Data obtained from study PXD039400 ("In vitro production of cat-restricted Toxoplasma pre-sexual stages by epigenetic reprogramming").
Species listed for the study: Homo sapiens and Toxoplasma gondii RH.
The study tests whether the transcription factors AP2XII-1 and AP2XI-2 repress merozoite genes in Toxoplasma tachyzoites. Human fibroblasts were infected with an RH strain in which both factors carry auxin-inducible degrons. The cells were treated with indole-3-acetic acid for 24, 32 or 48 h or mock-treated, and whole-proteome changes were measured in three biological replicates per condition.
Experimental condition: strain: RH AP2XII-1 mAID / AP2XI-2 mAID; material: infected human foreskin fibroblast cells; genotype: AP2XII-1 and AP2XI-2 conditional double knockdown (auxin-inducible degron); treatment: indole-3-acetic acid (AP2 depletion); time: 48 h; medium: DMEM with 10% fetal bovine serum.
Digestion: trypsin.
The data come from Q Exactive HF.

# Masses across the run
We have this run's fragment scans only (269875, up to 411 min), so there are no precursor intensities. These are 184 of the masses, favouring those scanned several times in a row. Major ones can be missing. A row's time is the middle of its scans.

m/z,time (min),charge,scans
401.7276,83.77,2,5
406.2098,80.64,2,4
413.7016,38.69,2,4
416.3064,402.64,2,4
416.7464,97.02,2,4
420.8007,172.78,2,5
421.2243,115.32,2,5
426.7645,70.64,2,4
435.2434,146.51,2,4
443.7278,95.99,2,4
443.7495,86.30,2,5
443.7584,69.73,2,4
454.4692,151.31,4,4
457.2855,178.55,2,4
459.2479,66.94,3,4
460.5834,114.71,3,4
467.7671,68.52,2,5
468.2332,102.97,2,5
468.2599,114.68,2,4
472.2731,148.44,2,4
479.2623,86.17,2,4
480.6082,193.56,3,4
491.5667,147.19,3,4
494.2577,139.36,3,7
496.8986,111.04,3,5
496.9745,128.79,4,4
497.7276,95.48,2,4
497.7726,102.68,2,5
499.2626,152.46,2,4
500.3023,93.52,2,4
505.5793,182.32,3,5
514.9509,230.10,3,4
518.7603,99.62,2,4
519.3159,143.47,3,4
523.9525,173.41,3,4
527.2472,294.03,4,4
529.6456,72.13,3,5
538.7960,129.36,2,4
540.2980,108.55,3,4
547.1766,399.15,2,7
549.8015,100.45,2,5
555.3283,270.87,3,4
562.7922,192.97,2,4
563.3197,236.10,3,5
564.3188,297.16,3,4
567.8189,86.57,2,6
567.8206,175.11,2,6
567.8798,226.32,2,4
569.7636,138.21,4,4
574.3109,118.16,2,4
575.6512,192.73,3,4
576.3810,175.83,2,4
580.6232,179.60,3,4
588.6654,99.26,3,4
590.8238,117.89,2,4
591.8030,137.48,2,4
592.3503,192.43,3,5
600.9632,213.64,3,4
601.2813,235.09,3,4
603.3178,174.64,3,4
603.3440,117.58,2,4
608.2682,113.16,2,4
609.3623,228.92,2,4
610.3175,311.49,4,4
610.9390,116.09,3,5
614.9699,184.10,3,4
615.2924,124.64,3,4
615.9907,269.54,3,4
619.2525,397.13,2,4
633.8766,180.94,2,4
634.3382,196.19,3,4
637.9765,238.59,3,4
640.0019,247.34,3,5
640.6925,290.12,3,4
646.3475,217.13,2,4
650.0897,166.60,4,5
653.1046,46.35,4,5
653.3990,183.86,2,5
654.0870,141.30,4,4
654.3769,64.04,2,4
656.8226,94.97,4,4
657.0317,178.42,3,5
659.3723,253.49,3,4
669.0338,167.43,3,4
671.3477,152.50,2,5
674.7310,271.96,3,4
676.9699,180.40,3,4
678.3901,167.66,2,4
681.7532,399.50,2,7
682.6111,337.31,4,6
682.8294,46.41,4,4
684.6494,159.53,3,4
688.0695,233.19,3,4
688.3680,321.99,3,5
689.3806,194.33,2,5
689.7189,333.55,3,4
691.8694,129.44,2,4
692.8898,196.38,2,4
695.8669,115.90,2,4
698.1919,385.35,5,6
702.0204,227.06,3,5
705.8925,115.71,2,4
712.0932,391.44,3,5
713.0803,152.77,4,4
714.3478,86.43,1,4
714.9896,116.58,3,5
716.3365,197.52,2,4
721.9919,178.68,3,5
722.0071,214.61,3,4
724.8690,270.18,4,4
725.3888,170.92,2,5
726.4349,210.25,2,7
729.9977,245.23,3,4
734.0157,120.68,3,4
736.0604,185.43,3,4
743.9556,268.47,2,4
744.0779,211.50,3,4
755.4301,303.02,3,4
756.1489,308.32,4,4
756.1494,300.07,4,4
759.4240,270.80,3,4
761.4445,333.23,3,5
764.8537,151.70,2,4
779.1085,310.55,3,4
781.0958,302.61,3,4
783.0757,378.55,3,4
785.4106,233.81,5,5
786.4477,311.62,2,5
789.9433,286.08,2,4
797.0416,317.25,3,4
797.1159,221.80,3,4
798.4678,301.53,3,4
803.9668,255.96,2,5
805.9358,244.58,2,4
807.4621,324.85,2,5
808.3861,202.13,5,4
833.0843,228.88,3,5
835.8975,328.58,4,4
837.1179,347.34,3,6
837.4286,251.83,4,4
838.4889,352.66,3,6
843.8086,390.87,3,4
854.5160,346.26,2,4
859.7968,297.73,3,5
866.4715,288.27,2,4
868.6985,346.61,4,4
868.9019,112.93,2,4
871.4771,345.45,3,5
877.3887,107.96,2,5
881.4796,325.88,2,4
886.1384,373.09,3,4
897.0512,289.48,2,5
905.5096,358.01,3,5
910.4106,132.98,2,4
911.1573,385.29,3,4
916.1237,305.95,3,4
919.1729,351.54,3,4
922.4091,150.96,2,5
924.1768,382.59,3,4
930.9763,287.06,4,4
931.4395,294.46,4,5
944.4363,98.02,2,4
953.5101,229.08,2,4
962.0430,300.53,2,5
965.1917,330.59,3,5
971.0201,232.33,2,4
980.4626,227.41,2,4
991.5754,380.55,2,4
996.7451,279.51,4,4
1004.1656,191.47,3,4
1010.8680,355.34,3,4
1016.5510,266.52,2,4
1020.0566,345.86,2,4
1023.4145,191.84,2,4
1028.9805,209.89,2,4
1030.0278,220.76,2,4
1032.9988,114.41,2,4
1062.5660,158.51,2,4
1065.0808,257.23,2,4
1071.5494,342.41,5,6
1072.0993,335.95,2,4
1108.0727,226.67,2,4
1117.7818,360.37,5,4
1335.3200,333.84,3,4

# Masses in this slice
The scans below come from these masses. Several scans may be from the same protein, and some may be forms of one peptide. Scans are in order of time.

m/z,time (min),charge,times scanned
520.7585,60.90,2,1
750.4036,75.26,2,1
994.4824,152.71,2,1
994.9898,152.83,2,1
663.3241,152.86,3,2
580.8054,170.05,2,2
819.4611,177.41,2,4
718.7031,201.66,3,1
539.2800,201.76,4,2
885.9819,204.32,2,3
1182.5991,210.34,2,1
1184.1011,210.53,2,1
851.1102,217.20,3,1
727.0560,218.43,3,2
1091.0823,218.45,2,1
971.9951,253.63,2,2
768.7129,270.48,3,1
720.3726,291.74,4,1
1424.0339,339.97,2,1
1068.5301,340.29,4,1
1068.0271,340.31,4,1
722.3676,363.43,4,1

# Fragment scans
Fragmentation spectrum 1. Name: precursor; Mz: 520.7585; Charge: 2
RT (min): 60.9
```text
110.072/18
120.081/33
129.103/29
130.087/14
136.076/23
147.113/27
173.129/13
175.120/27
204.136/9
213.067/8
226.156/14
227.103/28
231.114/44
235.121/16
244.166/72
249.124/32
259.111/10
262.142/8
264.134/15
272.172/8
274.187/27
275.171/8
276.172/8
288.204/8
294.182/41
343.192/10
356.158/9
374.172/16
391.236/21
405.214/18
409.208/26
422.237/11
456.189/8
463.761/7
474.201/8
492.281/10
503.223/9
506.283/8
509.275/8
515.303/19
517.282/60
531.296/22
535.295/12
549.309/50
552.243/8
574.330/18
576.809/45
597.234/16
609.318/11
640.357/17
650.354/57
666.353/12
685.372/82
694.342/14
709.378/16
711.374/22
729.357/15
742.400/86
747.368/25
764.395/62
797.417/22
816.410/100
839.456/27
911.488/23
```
Fragment assignments: [(147.113, "y1"), (244.166, "y2"), (391.236, "y3"), (492.281, "y4"), (549.309, "y5"), (650.354, "y6"), (764.395, "y7"), (129.103, "y1-H2O"), (130.087, "y1-NH3"), (226.156, "y2-H2O"), (531.296, "y5-H2O"), (747.368, "y7-NH3"), (259.111, "b2-H2O"), (474.201, "b4-H2O"), (249.124, "a2"), (120.081, "immonium F")]
Match: EFNTGTFPK
Match confidence: 0.99

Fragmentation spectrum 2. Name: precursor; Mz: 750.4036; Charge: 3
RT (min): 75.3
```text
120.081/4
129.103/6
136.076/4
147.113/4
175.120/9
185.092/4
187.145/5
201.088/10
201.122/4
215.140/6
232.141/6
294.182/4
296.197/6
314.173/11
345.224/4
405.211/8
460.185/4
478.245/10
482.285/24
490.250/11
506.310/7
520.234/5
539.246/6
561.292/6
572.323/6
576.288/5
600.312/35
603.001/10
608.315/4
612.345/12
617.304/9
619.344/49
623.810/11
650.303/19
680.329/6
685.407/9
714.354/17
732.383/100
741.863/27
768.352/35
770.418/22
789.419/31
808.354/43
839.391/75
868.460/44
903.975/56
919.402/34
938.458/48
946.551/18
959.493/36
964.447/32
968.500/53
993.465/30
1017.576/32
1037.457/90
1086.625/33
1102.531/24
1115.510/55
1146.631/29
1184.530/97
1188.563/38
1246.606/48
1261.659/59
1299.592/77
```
Fragment assignments: [(175.120, "y1"), (232.141, "y2"), (345.224, "y3"), (482.285, "y4"), (619.344, "y5"), (946.551, "y8"), (1017.576, "y9"), (1146.631, "y10"), (1261.659, "y11"), (789.419, "y14^2"), (868.460, "y16^2"), (903.975, "y17^2"), (968.500, "y18^2"), (215.140, "b2"), (959.493, "y18-H2O^2"), (296.197, "b3-H2O"), (187.145, "a2")]
Match: LTVEAGTSTKDEATLIHHIGR
Match confidence: 0.99

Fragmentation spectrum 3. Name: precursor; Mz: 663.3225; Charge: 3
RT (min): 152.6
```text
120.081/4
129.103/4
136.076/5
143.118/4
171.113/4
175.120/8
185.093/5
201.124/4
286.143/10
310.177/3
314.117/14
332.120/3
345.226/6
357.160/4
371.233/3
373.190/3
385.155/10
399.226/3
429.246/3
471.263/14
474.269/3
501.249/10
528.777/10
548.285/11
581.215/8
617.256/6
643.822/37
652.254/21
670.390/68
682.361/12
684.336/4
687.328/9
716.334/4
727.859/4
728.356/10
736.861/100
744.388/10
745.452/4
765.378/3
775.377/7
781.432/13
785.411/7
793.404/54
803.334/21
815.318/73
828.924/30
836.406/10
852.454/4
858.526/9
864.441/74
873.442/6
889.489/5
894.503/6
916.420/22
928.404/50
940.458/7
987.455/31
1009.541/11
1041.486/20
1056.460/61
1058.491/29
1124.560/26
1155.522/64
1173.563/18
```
Fragment assignments: [(175.120, "y1"), (345.226, "y3"), (474.269, "y4"), (670.390, "y6"), (785.411, "y7"), (471.263, "y8^2"), (528.777, "y9^2"), (643.822, "y11^2"), (736.861, "y12^2"), (793.404, "y13^2"), (828.924, "y14^2"), (864.441, "y15^2"), (727.859, "y12-H2O^2"), (728.356, "y12-NH3^2"), (314.117, "b3-H2O"), (385.155, "b4-H2O"), (143.118, "int. GL-CO"), (171.113, "int. GL"), (286.143, "int. VEG"), (399.226, "int. VEGL")]
Match: EMAALWTEDRDPVEGLR
Match confidence: 0.99

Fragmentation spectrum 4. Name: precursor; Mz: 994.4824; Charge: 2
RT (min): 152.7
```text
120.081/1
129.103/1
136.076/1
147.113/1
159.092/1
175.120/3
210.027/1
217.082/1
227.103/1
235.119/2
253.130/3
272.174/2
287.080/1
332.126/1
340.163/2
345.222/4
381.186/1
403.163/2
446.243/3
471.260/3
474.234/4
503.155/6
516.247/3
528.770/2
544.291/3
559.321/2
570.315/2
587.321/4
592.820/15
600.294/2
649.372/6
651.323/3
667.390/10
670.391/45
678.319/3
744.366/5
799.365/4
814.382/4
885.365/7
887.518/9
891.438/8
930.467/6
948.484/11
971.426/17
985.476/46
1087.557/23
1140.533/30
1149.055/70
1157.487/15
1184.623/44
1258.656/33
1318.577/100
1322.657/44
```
Same neutral mass as scan 3, in a different charge state and at about the same time. Shared peaks include scan 3's y1, y3, y6, y8^2 and y9^2.
Fragment assignments: [(175.120, "y1"), (345.222, "y3"), (670.391, "y6"), (471.260, "y8^2"), (528.770, "y9^2"), (332.126, "b3"), (403.163, "b4"), (516.247, "b5"), (1318.577, "b11"), (985.476, "prec-H2O^2"), (159.092, "immonium W")]
Match: EMAALWTEDRDPVEGLR
Match confidence: 0.99

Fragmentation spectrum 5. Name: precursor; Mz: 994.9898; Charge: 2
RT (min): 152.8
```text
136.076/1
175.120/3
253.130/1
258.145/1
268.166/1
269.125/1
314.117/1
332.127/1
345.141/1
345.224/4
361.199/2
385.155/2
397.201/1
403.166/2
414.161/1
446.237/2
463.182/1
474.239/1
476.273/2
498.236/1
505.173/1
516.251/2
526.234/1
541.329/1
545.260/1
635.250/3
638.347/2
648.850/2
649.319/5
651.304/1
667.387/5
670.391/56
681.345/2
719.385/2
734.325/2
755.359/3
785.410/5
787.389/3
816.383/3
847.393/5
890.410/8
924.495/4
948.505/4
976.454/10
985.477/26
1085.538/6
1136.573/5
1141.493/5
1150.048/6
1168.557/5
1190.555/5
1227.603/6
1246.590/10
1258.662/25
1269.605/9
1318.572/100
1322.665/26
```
Fragment assignments: [(175.120, "y1"), (345.224, "y3"), (670.391, "y6"), (785.410, "y7"), (332.127, "b3"), (403.166, "b4"), (516.251, "b5"), (1318.572, "b11"), (924.495, "y8-NH3"), (1168.557, "y10-NH3"), (1269.605, "y11-NH3"), (314.117, "b3-H2O"), (385.155, "b4-H2O"), (498.236, "b5-H2O"), (985.477, "prec-H2O^2")]
Match: EMAALWTEDRDPVEGLR with an M+1 precursor
Match confidence: 0.90

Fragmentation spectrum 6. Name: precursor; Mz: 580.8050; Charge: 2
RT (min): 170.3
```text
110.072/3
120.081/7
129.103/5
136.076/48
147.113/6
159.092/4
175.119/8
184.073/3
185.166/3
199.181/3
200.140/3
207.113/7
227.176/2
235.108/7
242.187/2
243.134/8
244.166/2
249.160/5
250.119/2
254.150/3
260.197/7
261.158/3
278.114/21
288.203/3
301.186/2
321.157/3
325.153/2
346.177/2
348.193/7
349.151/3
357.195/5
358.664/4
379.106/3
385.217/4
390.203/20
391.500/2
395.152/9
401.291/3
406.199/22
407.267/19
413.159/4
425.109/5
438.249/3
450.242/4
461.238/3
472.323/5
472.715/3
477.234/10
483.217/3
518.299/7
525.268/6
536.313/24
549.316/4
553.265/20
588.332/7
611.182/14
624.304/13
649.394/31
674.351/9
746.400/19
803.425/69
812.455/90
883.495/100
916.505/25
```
Fragment assignments: [(147.113, "y1"), (260.197, "y2"), (407.267, "y3"), (536.313, "y4"), (649.394, "y5"), (812.455, "y6"), (883.495, "y7"), (278.114, "b3"), (349.151, "b4"), (129.103, "y1-H2O"), (242.187, "y2-H2O"), (518.299, "y4-H2O"), (250.119, "a3"), (321.157, "a4"), (207.113, "int. YA-CO"), (235.108, "int. YA"), (243.134, "int. LE"), (261.158, "int. FI"), (348.193, "int. AYL"), (390.203, "int. LEF"), (406.199, "int. YLE"), (477.234, "int. AYLE"), (553.265, "int. YLEF"), (120.081, "immonium F"), (136.076, "immonium Y")]
Match: GGYAYLEFIK
Match confidence: 0.99

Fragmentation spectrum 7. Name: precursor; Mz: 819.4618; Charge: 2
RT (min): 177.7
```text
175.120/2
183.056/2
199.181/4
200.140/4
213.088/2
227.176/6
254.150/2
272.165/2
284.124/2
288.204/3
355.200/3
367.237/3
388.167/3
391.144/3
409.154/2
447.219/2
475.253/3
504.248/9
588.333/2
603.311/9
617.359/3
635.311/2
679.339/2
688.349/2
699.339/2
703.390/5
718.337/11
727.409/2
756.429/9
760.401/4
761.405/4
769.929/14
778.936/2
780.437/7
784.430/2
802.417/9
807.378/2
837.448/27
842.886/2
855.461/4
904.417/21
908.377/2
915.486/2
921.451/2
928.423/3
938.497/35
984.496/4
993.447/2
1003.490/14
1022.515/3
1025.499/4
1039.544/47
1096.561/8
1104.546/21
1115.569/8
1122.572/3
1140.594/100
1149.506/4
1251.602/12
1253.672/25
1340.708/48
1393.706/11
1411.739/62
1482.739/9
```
Fragment assignments: [(175.120, "y1"), (288.204, "y2"), (617.359, "y5"), (837.448, "y7"), (938.497, "y8"), (1039.544, "y9"), (1140.594, "y10"), (1253.672, "y11"), (1340.708, "y12"), (1411.739, "y13"), (227.176, "b2"), (1022.515, "y9-NH3"), (1122.572, "y10-H2O"), (367.237, "b4-H2O"), (199.181, "a2")]
Match: ILASLTTTGYISELR
Match confidence: 0.99

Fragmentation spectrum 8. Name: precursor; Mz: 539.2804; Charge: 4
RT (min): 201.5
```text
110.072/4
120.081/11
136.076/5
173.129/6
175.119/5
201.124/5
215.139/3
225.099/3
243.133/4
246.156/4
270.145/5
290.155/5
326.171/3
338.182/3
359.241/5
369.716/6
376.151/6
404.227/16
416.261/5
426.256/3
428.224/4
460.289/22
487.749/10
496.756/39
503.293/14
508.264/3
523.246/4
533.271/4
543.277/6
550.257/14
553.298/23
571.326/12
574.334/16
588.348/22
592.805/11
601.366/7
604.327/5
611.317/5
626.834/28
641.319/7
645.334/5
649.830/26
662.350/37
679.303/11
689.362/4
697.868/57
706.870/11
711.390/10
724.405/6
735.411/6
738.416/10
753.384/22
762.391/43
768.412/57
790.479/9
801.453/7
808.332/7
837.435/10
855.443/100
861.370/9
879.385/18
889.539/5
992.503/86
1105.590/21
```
Fragment assignments: [(175.119, "y1"), (404.227, "y4"), (503.293, "y5"), (574.334, "y6"), (711.390, "y7"), (768.412, "y8"), (855.443, "y9"), (428.224, "y9^2"), (992.503, "y10"), (496.756, "y10^2"), (1105.590, "y11"), (553.298, "y11^2"), (626.834, "y12^2"), (662.350, "y13^2"), (697.868, "y14^2"), (762.391, "y15^2"), (837.435, "y9-H2O"), (487.749, "y10-H2O^2"), (689.362, "y14-NH3^2"), (753.384, "y15-H2O^2"), (326.171, "b3-H2O"), (173.129, "int. LS-CO"), (201.124, "int. LS"), (215.139, "int. TL"), (225.099, "int. HS"), (243.133, "int. LE"), (338.182, "int. LHS"), (110.072, "immonium H"), (120.081, "immonium F")]
Match: ETLSSLEAAFLHSGHAVAASR
Match confidence: 0.99

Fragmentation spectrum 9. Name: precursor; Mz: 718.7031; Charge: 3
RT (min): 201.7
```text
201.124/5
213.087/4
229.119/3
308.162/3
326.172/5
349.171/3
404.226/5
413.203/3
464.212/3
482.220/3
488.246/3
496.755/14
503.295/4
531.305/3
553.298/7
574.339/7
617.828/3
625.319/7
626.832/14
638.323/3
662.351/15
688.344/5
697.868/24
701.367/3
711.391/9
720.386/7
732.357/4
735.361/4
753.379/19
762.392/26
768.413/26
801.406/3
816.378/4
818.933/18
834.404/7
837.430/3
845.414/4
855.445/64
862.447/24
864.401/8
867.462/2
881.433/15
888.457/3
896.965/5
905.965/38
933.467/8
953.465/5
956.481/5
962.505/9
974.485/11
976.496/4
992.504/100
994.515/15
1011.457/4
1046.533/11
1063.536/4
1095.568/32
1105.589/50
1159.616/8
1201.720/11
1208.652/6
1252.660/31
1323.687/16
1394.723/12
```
The same neutral mass as scan 8, in a different charge state and at about the same time. Shared peaks include that scan's y10, y10^2, y11, y11^2, y12^2, y13^2, y14^2 and y15^2.
Fragment assignments: [(404.226, "y4"), (503.295, "y5"), (711.391, "y7"), (768.413, "y8"), (855.445, "y9"), (992.504, "y10"), (496.755, "y10^2"), (1105.589, "y11"), (553.298, "y11^2"), (1252.660, "y12"), (626.832, "y12^2"), (1323.687, "y13"), (662.351, "y13^2"), (1394.723, "y14"), (697.868, "y14^2"), (762.392, "y15^2"), (818.933, "y16^2"), (862.447, "y17^2"), (905.965, "y18^2"), (962.505, "y19^2"), (837.430, "y9-H2O"), (974.485, "y10-H2O"), (488.246, "y10-NH3^2"), (617.828, "y12-H2O^2"), (753.379, "y15-H2O^2"), (896.965, "y18-H2O^2"), (213.087, "b2-H2O"), (326.172, "b3-H2O"), (413.203, "b4-H2O"), (201.124, "int. LS")]
Match: ETLSSLEAAFLHSGHAVAASR
Match confidence: 0.99

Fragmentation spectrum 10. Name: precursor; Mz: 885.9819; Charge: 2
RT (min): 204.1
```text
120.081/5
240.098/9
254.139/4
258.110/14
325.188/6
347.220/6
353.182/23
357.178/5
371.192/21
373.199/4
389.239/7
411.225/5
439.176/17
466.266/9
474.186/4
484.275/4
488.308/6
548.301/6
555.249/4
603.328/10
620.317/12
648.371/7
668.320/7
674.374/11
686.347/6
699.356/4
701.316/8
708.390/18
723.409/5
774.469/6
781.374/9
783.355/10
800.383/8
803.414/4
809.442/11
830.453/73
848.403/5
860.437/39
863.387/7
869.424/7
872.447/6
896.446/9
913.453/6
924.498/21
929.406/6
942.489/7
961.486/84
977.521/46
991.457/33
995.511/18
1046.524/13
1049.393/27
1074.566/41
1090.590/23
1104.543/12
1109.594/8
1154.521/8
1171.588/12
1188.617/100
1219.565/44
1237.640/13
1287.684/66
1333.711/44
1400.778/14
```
Fragment assignments: [(389.239, "y3"), (488.308, "y4"), (603.328, "y5"), (674.374, "y6"), (803.414, "y7"), (860.437, "y8"), (961.486, "y9"), (1074.566, "y10"), (1188.617, "y11"), (1287.684, "y12"), (1400.778, "y13"), (258.110, "b2"), (371.192, "b3"), (484.275, "b4"), (1171.588, "y11-NH3"), (240.098, "b2-H2O"), (353.182, "b3-H2O"), (466.266, "b4-H2O")]
Match: EQLLVNLTGEADVLEK
Match confidence: 0.99

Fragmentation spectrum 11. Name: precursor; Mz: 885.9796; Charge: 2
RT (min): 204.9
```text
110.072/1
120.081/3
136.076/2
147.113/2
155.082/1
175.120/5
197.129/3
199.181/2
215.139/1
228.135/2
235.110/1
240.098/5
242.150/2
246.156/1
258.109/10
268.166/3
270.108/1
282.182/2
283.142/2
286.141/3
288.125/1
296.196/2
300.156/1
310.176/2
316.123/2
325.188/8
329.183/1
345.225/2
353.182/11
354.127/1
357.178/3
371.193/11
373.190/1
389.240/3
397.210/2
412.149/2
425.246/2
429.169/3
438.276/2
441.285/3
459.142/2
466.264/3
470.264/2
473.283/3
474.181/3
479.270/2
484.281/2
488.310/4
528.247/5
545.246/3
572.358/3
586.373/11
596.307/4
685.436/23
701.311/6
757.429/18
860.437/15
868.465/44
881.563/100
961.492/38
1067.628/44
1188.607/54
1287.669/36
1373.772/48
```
Same precursor as scan 10. Recurring here: scan 10's b3, b4, y3, y4, y8, y9, y11 and y12.
Fragment assignments: [(147.113, "y1"), (389.240, "y3"), (488.310, "y4"), (860.437, "y8"), (961.492, "y9"), (1188.607, "y11"), (1287.669, "y12"), (757.429, "y14^2"), (258.109, "b2"), (371.193, "b3"), (484.281, "b4"), (240.098, "b2-H2O"), (353.182, "b3-H2O"), (466.264, "b4-H2O"), (286.141, "int. ADV"), (329.183, "int. NLT")]
Match: EQLLVNLTGEADVLEK
Match confidence: 0.99

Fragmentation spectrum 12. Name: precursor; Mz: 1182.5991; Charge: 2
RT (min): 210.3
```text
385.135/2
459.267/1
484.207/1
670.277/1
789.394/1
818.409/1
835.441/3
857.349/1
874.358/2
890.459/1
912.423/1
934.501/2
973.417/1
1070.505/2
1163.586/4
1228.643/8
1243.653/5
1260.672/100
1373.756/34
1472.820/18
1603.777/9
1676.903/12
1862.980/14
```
Fragment assignments: [(459.267, "y5"), (835.441, "y8"), (934.501, "y9"), (1260.672, "y12"), (1373.756, "y13"), (1472.820, "y14"), (1676.903, "y16"), (1862.980, "y18"), (818.409, "y8-NH3"), (1243.653, "y12-NH3"), (385.135, "b4-H2O"), (484.207, "b5-H2O"), (670.277, "b7-H2O"), (874.358, "b9-H2O"), (973.417, "b10-H2O")]
Match: DEGTVGEGFVIPTQVNYVGLGGR
Match confidence: 0.90

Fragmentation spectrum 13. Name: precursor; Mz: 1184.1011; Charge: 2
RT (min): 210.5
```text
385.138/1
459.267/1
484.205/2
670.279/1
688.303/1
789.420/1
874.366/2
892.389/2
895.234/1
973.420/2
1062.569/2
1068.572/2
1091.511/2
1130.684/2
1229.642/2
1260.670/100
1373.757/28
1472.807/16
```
Fragment assignments: [(459.267, "y5"), (1062.569, "y10"), (1260.670, "y12"), (1373.757, "y13"), (385.138, "b4-H2O"), (484.205, "b5-H2O"), (874.366, "b9-H2O"), (973.420, "b10-H2O")]
Match: DEGTVGEGFVIPTQVNYVGLGGR with an M+3 precursor
Match confidence: 0.60

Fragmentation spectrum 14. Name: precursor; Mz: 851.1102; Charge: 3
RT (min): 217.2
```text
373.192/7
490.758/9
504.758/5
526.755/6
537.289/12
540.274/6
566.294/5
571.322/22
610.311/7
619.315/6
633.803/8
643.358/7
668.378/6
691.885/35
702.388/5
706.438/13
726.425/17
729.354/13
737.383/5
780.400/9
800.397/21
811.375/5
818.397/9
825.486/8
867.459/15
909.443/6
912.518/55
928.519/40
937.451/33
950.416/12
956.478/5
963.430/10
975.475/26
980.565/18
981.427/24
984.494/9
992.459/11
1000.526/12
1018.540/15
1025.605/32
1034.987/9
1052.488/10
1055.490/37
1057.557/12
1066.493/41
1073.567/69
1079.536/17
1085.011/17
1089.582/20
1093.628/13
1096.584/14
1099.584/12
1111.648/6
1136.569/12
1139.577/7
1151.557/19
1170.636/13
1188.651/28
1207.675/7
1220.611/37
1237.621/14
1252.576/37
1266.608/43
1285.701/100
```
Fragment assignments: [(726.425, "y6"), (825.486, "y7"), (912.518, "y8"), (1025.605, "y9"), (1188.651, "y10"), (1285.701, "y11"), (643.358, "y11^2"), (737.383, "b6"), (1151.557, "b10"), (1266.608, "b11"), (633.803, "b11^2"), (1170.636, "y10-H2O"), (691.885, "y12-H2O^2")]
Match: TLHEKQDEVADPYLSVGYFVLK
Match confidence: 0.90

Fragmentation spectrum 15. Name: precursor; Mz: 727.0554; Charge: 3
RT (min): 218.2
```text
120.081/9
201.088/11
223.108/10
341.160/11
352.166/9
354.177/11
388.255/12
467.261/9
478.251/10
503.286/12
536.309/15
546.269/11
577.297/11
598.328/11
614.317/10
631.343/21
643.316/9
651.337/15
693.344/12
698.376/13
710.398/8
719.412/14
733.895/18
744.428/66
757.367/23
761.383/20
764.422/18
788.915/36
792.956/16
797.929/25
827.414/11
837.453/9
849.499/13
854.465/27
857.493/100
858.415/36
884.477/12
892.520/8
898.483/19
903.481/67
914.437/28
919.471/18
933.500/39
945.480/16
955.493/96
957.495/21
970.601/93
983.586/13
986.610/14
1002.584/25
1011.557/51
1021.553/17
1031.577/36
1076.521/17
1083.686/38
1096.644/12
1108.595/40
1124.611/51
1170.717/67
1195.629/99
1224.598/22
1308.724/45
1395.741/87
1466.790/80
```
Fragment assignments: [(536.309, "y4"), (651.337, "y5"), (764.422, "y6"), (892.520, "y7"), (1021.553, "y8"), (1108.595, "y9"), (1195.629, "y10"), (1308.724, "y11"), (1395.741, "y12"), (698.376, "y12^2"), (1466.790, "y13"), (733.895, "y13^2"), (797.929, "y14^2"), (854.465, "y15^2"), (933.500, "y17^2"), (201.088, "b2"), (788.915, "y14-H2O^2"), (120.081, "immonium F")]
Match: AEISALQASLSSEKLDFLEK
Match confidence: 0.99

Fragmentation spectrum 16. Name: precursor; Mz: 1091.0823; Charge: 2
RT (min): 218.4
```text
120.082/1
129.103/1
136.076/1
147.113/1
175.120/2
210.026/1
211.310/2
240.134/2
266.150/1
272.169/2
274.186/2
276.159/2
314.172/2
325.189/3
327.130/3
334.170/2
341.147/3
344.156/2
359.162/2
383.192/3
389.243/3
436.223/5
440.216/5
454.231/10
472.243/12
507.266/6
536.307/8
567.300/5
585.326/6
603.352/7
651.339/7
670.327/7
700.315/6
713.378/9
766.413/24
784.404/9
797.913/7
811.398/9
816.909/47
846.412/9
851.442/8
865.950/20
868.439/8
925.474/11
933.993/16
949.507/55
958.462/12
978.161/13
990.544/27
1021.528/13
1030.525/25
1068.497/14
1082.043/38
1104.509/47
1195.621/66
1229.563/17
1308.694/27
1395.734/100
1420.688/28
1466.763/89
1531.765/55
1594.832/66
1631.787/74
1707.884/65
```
Fragment assignments: [(147.113, "y1"), (276.159, "y2"), (389.243, "y3"), (536.307, "y4"), (651.339, "y5"), (1195.621, "y10"), (1308.694, "y11"), (1395.734, "y12"), (1466.763, "y13"), (1594.832, "y14"), (797.913, "y14^2"), (1707.884, "y15"), (314.172, "b3"), (472.243, "b5"), (585.326, "b6"), (713.378, "b7"), (129.103, "y1-H2O"), (383.192, "b4-H2O"), (454.231, "b5-H2O"), (766.413, "b8-H2O"), (120.082, "immonium F")]
Match: AEISALQASLSSEKLDFLEK with an M+2 precursor
Match confidence: 0.99

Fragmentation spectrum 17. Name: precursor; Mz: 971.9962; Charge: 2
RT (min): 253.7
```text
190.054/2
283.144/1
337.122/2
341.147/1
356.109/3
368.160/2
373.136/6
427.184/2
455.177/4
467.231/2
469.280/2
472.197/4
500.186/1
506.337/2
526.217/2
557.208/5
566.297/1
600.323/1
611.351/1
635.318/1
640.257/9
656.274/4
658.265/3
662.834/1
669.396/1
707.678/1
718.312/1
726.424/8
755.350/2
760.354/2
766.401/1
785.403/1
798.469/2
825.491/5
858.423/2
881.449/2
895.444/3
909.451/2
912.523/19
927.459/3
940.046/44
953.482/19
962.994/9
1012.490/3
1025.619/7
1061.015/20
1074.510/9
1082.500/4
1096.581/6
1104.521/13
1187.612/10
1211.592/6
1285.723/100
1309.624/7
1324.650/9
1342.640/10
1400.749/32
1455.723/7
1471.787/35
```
Compared with scan 14, this peptide measures about 608.33 Da lighter. The peaks in common include scan 14's y6, y7, y8, y9 and y11. Shifted by that mass: that scan's b11 to 658.265 (b6 here).
Fragment assignments: [(506.337, "y4"), (669.396, "y5"), (726.424, "y6"), (825.491, "y7"), (912.523, "y8"), (1025.619, "y9"), (1285.723, "y11"), (1400.749, "y12"), (1471.787, "y13"), (373.136, "b3"), (472.197, "b4"), (658.265, "b6"), (356.109, "b3-NH3"), (455.177, "b4-NH3"), (526.217, "b5-NH3"), (640.257, "b6-H2O"), (962.994, "prec-H2O^2"), (368.160, "int. GYF"), (467.231, "int. VGYF")]
Match: QDEVADPYLSVGYFVLK
Match confidence: 0.99

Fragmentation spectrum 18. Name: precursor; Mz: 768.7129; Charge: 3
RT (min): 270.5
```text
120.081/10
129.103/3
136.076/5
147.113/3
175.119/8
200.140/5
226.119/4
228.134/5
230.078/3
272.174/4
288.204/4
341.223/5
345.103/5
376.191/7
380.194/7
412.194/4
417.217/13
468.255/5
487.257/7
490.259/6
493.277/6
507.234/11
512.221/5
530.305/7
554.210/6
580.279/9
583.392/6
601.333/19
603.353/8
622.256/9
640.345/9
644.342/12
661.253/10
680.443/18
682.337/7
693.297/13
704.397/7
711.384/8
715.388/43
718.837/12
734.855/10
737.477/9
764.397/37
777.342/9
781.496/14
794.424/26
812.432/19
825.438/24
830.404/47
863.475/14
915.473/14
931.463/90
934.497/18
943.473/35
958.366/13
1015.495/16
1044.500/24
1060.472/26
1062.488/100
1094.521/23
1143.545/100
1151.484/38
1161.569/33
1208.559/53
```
Fragment assignments: [(175.119, "y1"), (417.217, "y4"), (530.305, "y5"), (644.342, "y6"), (715.388, "y7"), (830.404, "y8"), (931.463, "y9"), (1062.488, "y10"), (1161.569, "y11"), (380.194, "b3"), (493.277, "b4"), (640.345, "b5"), (711.384, "b6"), (812.432, "b7"), (943.473, "b8"), (1143.545, "b10"), (1044.500, "y10-H2O"), (794.424, "b7-H2O"), (915.473, "a8"), (200.140, "int. NL-CO"), (228.134, "int. NL"), (120.081, "immonium F")]
Match: IHELFATMAEVMTDANLGNAR
Match confidence: 0.99

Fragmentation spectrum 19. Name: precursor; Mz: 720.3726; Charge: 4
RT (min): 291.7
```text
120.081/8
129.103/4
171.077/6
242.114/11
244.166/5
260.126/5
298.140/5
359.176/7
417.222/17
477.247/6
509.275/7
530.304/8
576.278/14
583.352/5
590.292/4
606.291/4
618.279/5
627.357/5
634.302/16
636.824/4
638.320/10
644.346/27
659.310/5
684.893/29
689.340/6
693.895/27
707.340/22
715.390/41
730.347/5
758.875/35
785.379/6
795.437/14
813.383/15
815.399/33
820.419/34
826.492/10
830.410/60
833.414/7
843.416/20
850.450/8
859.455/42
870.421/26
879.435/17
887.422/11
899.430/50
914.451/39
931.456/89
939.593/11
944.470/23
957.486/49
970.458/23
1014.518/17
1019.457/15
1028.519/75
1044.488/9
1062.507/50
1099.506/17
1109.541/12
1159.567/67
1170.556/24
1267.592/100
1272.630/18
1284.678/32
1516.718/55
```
Against scan 18, the neutral mass is about 574.34 Da heavier. Recurring here: that scan's y4, y5, y6, y7, y8, y9 and y10.
Fragment assignments: [(417.222, "y4"), (530.304, "y5"), (644.346, "y6"), (715.390, "y7"), (830.410, "y8"), (931.456, "y9"), (1062.507, "y10"), (693.895, "b12^2"), (859.455, "b15^2"), (813.383, "y8-NH3"), (1044.488, "y10-H2O"), (684.893, "b12-H2O^2"), (850.450, "b15-H2O^2"), (1109.541, "b20-NH3^2"), (120.081, "immonium F")]
Match: VLKPHIHELFATMAEVMTDANLGNAR
Match confidence: 0.90

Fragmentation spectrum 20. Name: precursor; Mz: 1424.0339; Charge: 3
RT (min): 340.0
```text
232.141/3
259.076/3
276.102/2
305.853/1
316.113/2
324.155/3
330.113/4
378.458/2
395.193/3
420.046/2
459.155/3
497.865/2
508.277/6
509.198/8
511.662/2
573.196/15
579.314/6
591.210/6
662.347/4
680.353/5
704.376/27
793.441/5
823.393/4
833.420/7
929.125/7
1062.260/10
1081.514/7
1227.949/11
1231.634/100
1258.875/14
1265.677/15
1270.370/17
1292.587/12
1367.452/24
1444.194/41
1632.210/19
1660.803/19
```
Fragment assignments: [(232.141, "y2"), (704.376, "y6"), (833.420, "y7"), (1231.634, "y11"), (276.102, "b2"), (591.210, "b5"), (259.076, "b2-NH3"), (330.113, "b3-NH3"), (459.155, "b4-NH3"), (573.196, "b5-H2O"), (316.113, "int. AED"), (324.155, "int. PPE"), (395.193, "int. PPEA"), (508.277, "int. PPEAL"), (579.314, "int. PPEALA")]
Match: QM(+15.99)AEDPPEALATLPTLSLEDVDKEGEEIPTSIEPFLDGR with an M+1 precursor
Match confidence: 0.60

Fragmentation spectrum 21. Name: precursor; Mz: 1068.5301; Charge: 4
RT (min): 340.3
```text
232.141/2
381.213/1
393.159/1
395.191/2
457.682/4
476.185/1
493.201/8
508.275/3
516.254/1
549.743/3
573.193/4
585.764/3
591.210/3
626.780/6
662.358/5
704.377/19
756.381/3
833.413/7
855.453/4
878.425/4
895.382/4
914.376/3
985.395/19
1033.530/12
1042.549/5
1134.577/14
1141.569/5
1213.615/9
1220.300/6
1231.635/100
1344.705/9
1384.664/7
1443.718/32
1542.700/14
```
Fragment assignments: [(232.141, "y2"), (704.377, "y6"), (833.413, "y7"), (1033.530, "y9"), (1134.577, "y10"), (1231.635, "y11"), (1344.705, "y12"), (1443.718, "y26^2"), (476.185, "b4"), (591.210, "b5"), (985.395, "b9"), (1213.615, "y11-H2O"), (573.193, "b5-H2O"), (395.191, "int. PPEA"), (508.275, "int. PPEAL")]
Match: QM(+15.99)AEDPPEALATLPTLSLEDVDKEGEEIPTSIEPFLDGR with an M+2 precursor
Match confidence: 0.90

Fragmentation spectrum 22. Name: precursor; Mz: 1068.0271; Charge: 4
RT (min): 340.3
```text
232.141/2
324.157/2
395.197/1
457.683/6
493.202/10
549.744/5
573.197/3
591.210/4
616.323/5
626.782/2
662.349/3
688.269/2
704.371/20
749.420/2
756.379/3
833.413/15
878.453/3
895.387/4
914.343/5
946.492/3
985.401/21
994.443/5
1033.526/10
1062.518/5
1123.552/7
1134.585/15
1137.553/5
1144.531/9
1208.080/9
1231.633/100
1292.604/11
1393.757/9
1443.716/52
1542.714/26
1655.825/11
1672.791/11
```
Fragment assignments: [(232.141, "y2"), (704.371, "y6"), (833.413, "y7"), (946.492, "y8"), (1033.526, "y9"), (1134.585, "y10"), (1231.633, "y11"), (616.323, "y11^2"), (1123.552, "y20^2"), (1443.716, "y26^2"), (591.210, "b5"), (688.269, "b6"), (914.343, "b8"), (985.401, "b9"), (573.197, "b5-H2O"), (324.157, "int. PPE")]
Match: QM(+15.99)AEDPPEALATLPTLSLEDVDKEGEEIPTSIEPFLDGR
Match confidence: 0.90

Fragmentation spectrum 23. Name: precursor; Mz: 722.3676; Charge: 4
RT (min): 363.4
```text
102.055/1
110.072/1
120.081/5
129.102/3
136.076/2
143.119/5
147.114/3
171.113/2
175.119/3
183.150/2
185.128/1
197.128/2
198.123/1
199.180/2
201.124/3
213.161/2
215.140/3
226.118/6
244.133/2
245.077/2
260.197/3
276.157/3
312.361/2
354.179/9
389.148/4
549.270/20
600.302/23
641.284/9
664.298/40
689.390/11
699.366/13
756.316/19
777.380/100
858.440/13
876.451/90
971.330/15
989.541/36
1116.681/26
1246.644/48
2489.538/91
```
Fragment assignments: [(147.114, "y1"), (276.157, "y2"), (549.270, "y4"), (664.298, "y5"), (777.380, "y6"), (876.451, "y7"), (989.541, "y8"), (1246.644, "y10"), (171.113, "b2"), (129.102, "y1-H2O"), (858.440, "y7-H2O"), (143.119, "a2"), (198.123, "int. PQ-CO"), (213.161, "int. IV"), (226.118, "int. PQ"), (245.077, "int. ED"), (354.179, "int. PQQ"), (389.148, "int. LDC(+57.02)"), (102.055, "immonium E")]
Match: GIPQQSAEDSSVVDKVEQIVLDC(+57.02)LEK
Match confidence: 0.90

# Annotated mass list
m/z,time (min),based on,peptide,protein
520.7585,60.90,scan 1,EFNTGTFPK,Peptidase M16 inactive domain-containing protein (A0A7J6K1V2)
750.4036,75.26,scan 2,LTVEAGTSTKDEATLIHHIGR,Peptidase M16 inactive domain-containing protein (A0A7J6K1V2)
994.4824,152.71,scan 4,EMAALWTEDRDPVEGLR,Peptidase M16 inactive domain-containing protein (A0A7J6K1V2)
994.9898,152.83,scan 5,EMAALWTEDRDPVEGLR with an M+1 precursor,Peptidase M16 inactive domain-containing protein (A0A7J6K1V2)
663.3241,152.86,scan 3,EMAALWTEDRDPVEGLR,Peptidase M16 inactive domain-containing protein (A0A7J6K1V2)
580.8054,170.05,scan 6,GGYAYLEFIK,Peptidase M16 inactive domain-containing protein (A0A7J6K1V2)
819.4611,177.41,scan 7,ILASLTTTGYISELR,Peptidase M16 inactive domain-containing protein (A0A7J6K1V2)
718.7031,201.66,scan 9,ETLSSLEAAFLHSGHAVAASR,Peptidase M16 inactive domain-containing protein (A0A7J6K1V2)
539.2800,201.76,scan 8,ETLSSLEAAFLHSGHAVAASR,Peptidase M16 inactive domain-containing protein (A0A7J6K1V2)
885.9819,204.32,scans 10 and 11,EQLLVNLTGEADVLEK,Peptidase M16 inactive domain-containing protein (A0A7J6K1V2)
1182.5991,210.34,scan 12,DEGTVGEGFVIPTQVNYVGLGGR,Peptidase M16 inactive domain-containing protein (A0A7J6K1V2)
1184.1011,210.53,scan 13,DEGTVGEGFVIPTQVNYVGLGGR with an M+3 precursor (uncertain),"Peptidase M16 inactive domain-containing protein (A0A7J6K1V2), if the peptide is right"
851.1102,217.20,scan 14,TLHEKQDEVADPYLSVGYFVLK,Peptidase M16 inactive domain-containing protein (A0A7J6K1V2)
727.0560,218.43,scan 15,AEISALQASLSSEKLDFLEK,Peptidase M16 inactive domain-containing protein (A0A7J6K1V2)
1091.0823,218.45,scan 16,AEISALQASLSSEKLDFLEK with an M+2 precursor,Peptidase M16 inactive domain-containing protein (A0A7J6K1V2)
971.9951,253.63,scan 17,QDEVADPYLSVGYFVLK,Peptidase M16 inactive domain-containing protein (A0A7J6K1V2)
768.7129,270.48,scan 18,IHELFATMAEVMTDANLGNAR,Peptidase M16 inactive domain-containing protein (A0A7J6K1V2)
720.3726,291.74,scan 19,VLKPHIHELFATMAEVMTDANLGNAR,Peptidase M16 inactive domain-containing protein (A0A7J6K1V2)
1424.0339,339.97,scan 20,QM(+15.99)AEDPPEALATLPTLSLEDVDKEGEEIPTSIEPFLDGR with an M+1 precursor (uncertain),"Peptidase M16 inactive domain-containing protein (A0A7J6K1V2), if the peptide is right"
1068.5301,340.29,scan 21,QM(+15.99)AEDPPEALATLPTLSLEDVDKEGEEIPTSIEPFLDGR with an M+2 precursor,Peptidase M16 inactive domain-containing protein (A0A7J6K1V2)
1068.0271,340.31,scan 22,QM(+15.99)AEDPPEALATLPTLSLEDVDKEGEEIPTSIEPFLDGR,Peptidase M16 inactive domain-containing protein (A0A7J6K1V2)
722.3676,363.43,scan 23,GIPQQSAEDSSVVDKVEQIVLDC(+57.02)LEK,Peptidase M16 inactive domain-containing protein (A0A7J6K1V2)

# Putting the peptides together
- Scans 1, 2, 3, 4, 5, 6, 7, 8, 9, 10, 11, 12, 14, 15, 16, 17, 18, 19, 21, 22 and 23: 15 peptides of Peptidase M16 inactive domain-containing protein (TGRH88_047260, A0A7J6K1V2, Toxoplasma gondii). These scans cover residues 1020-1045, 1069-1077, 1084-1100, 1154-1173, 1182-1220, 1259-1279, 1292-1313, 1316-1341, 1349-1394, 1424-1439 and 1503-1525 of its 1742 residues. Scans 13 and 20 may belong here too.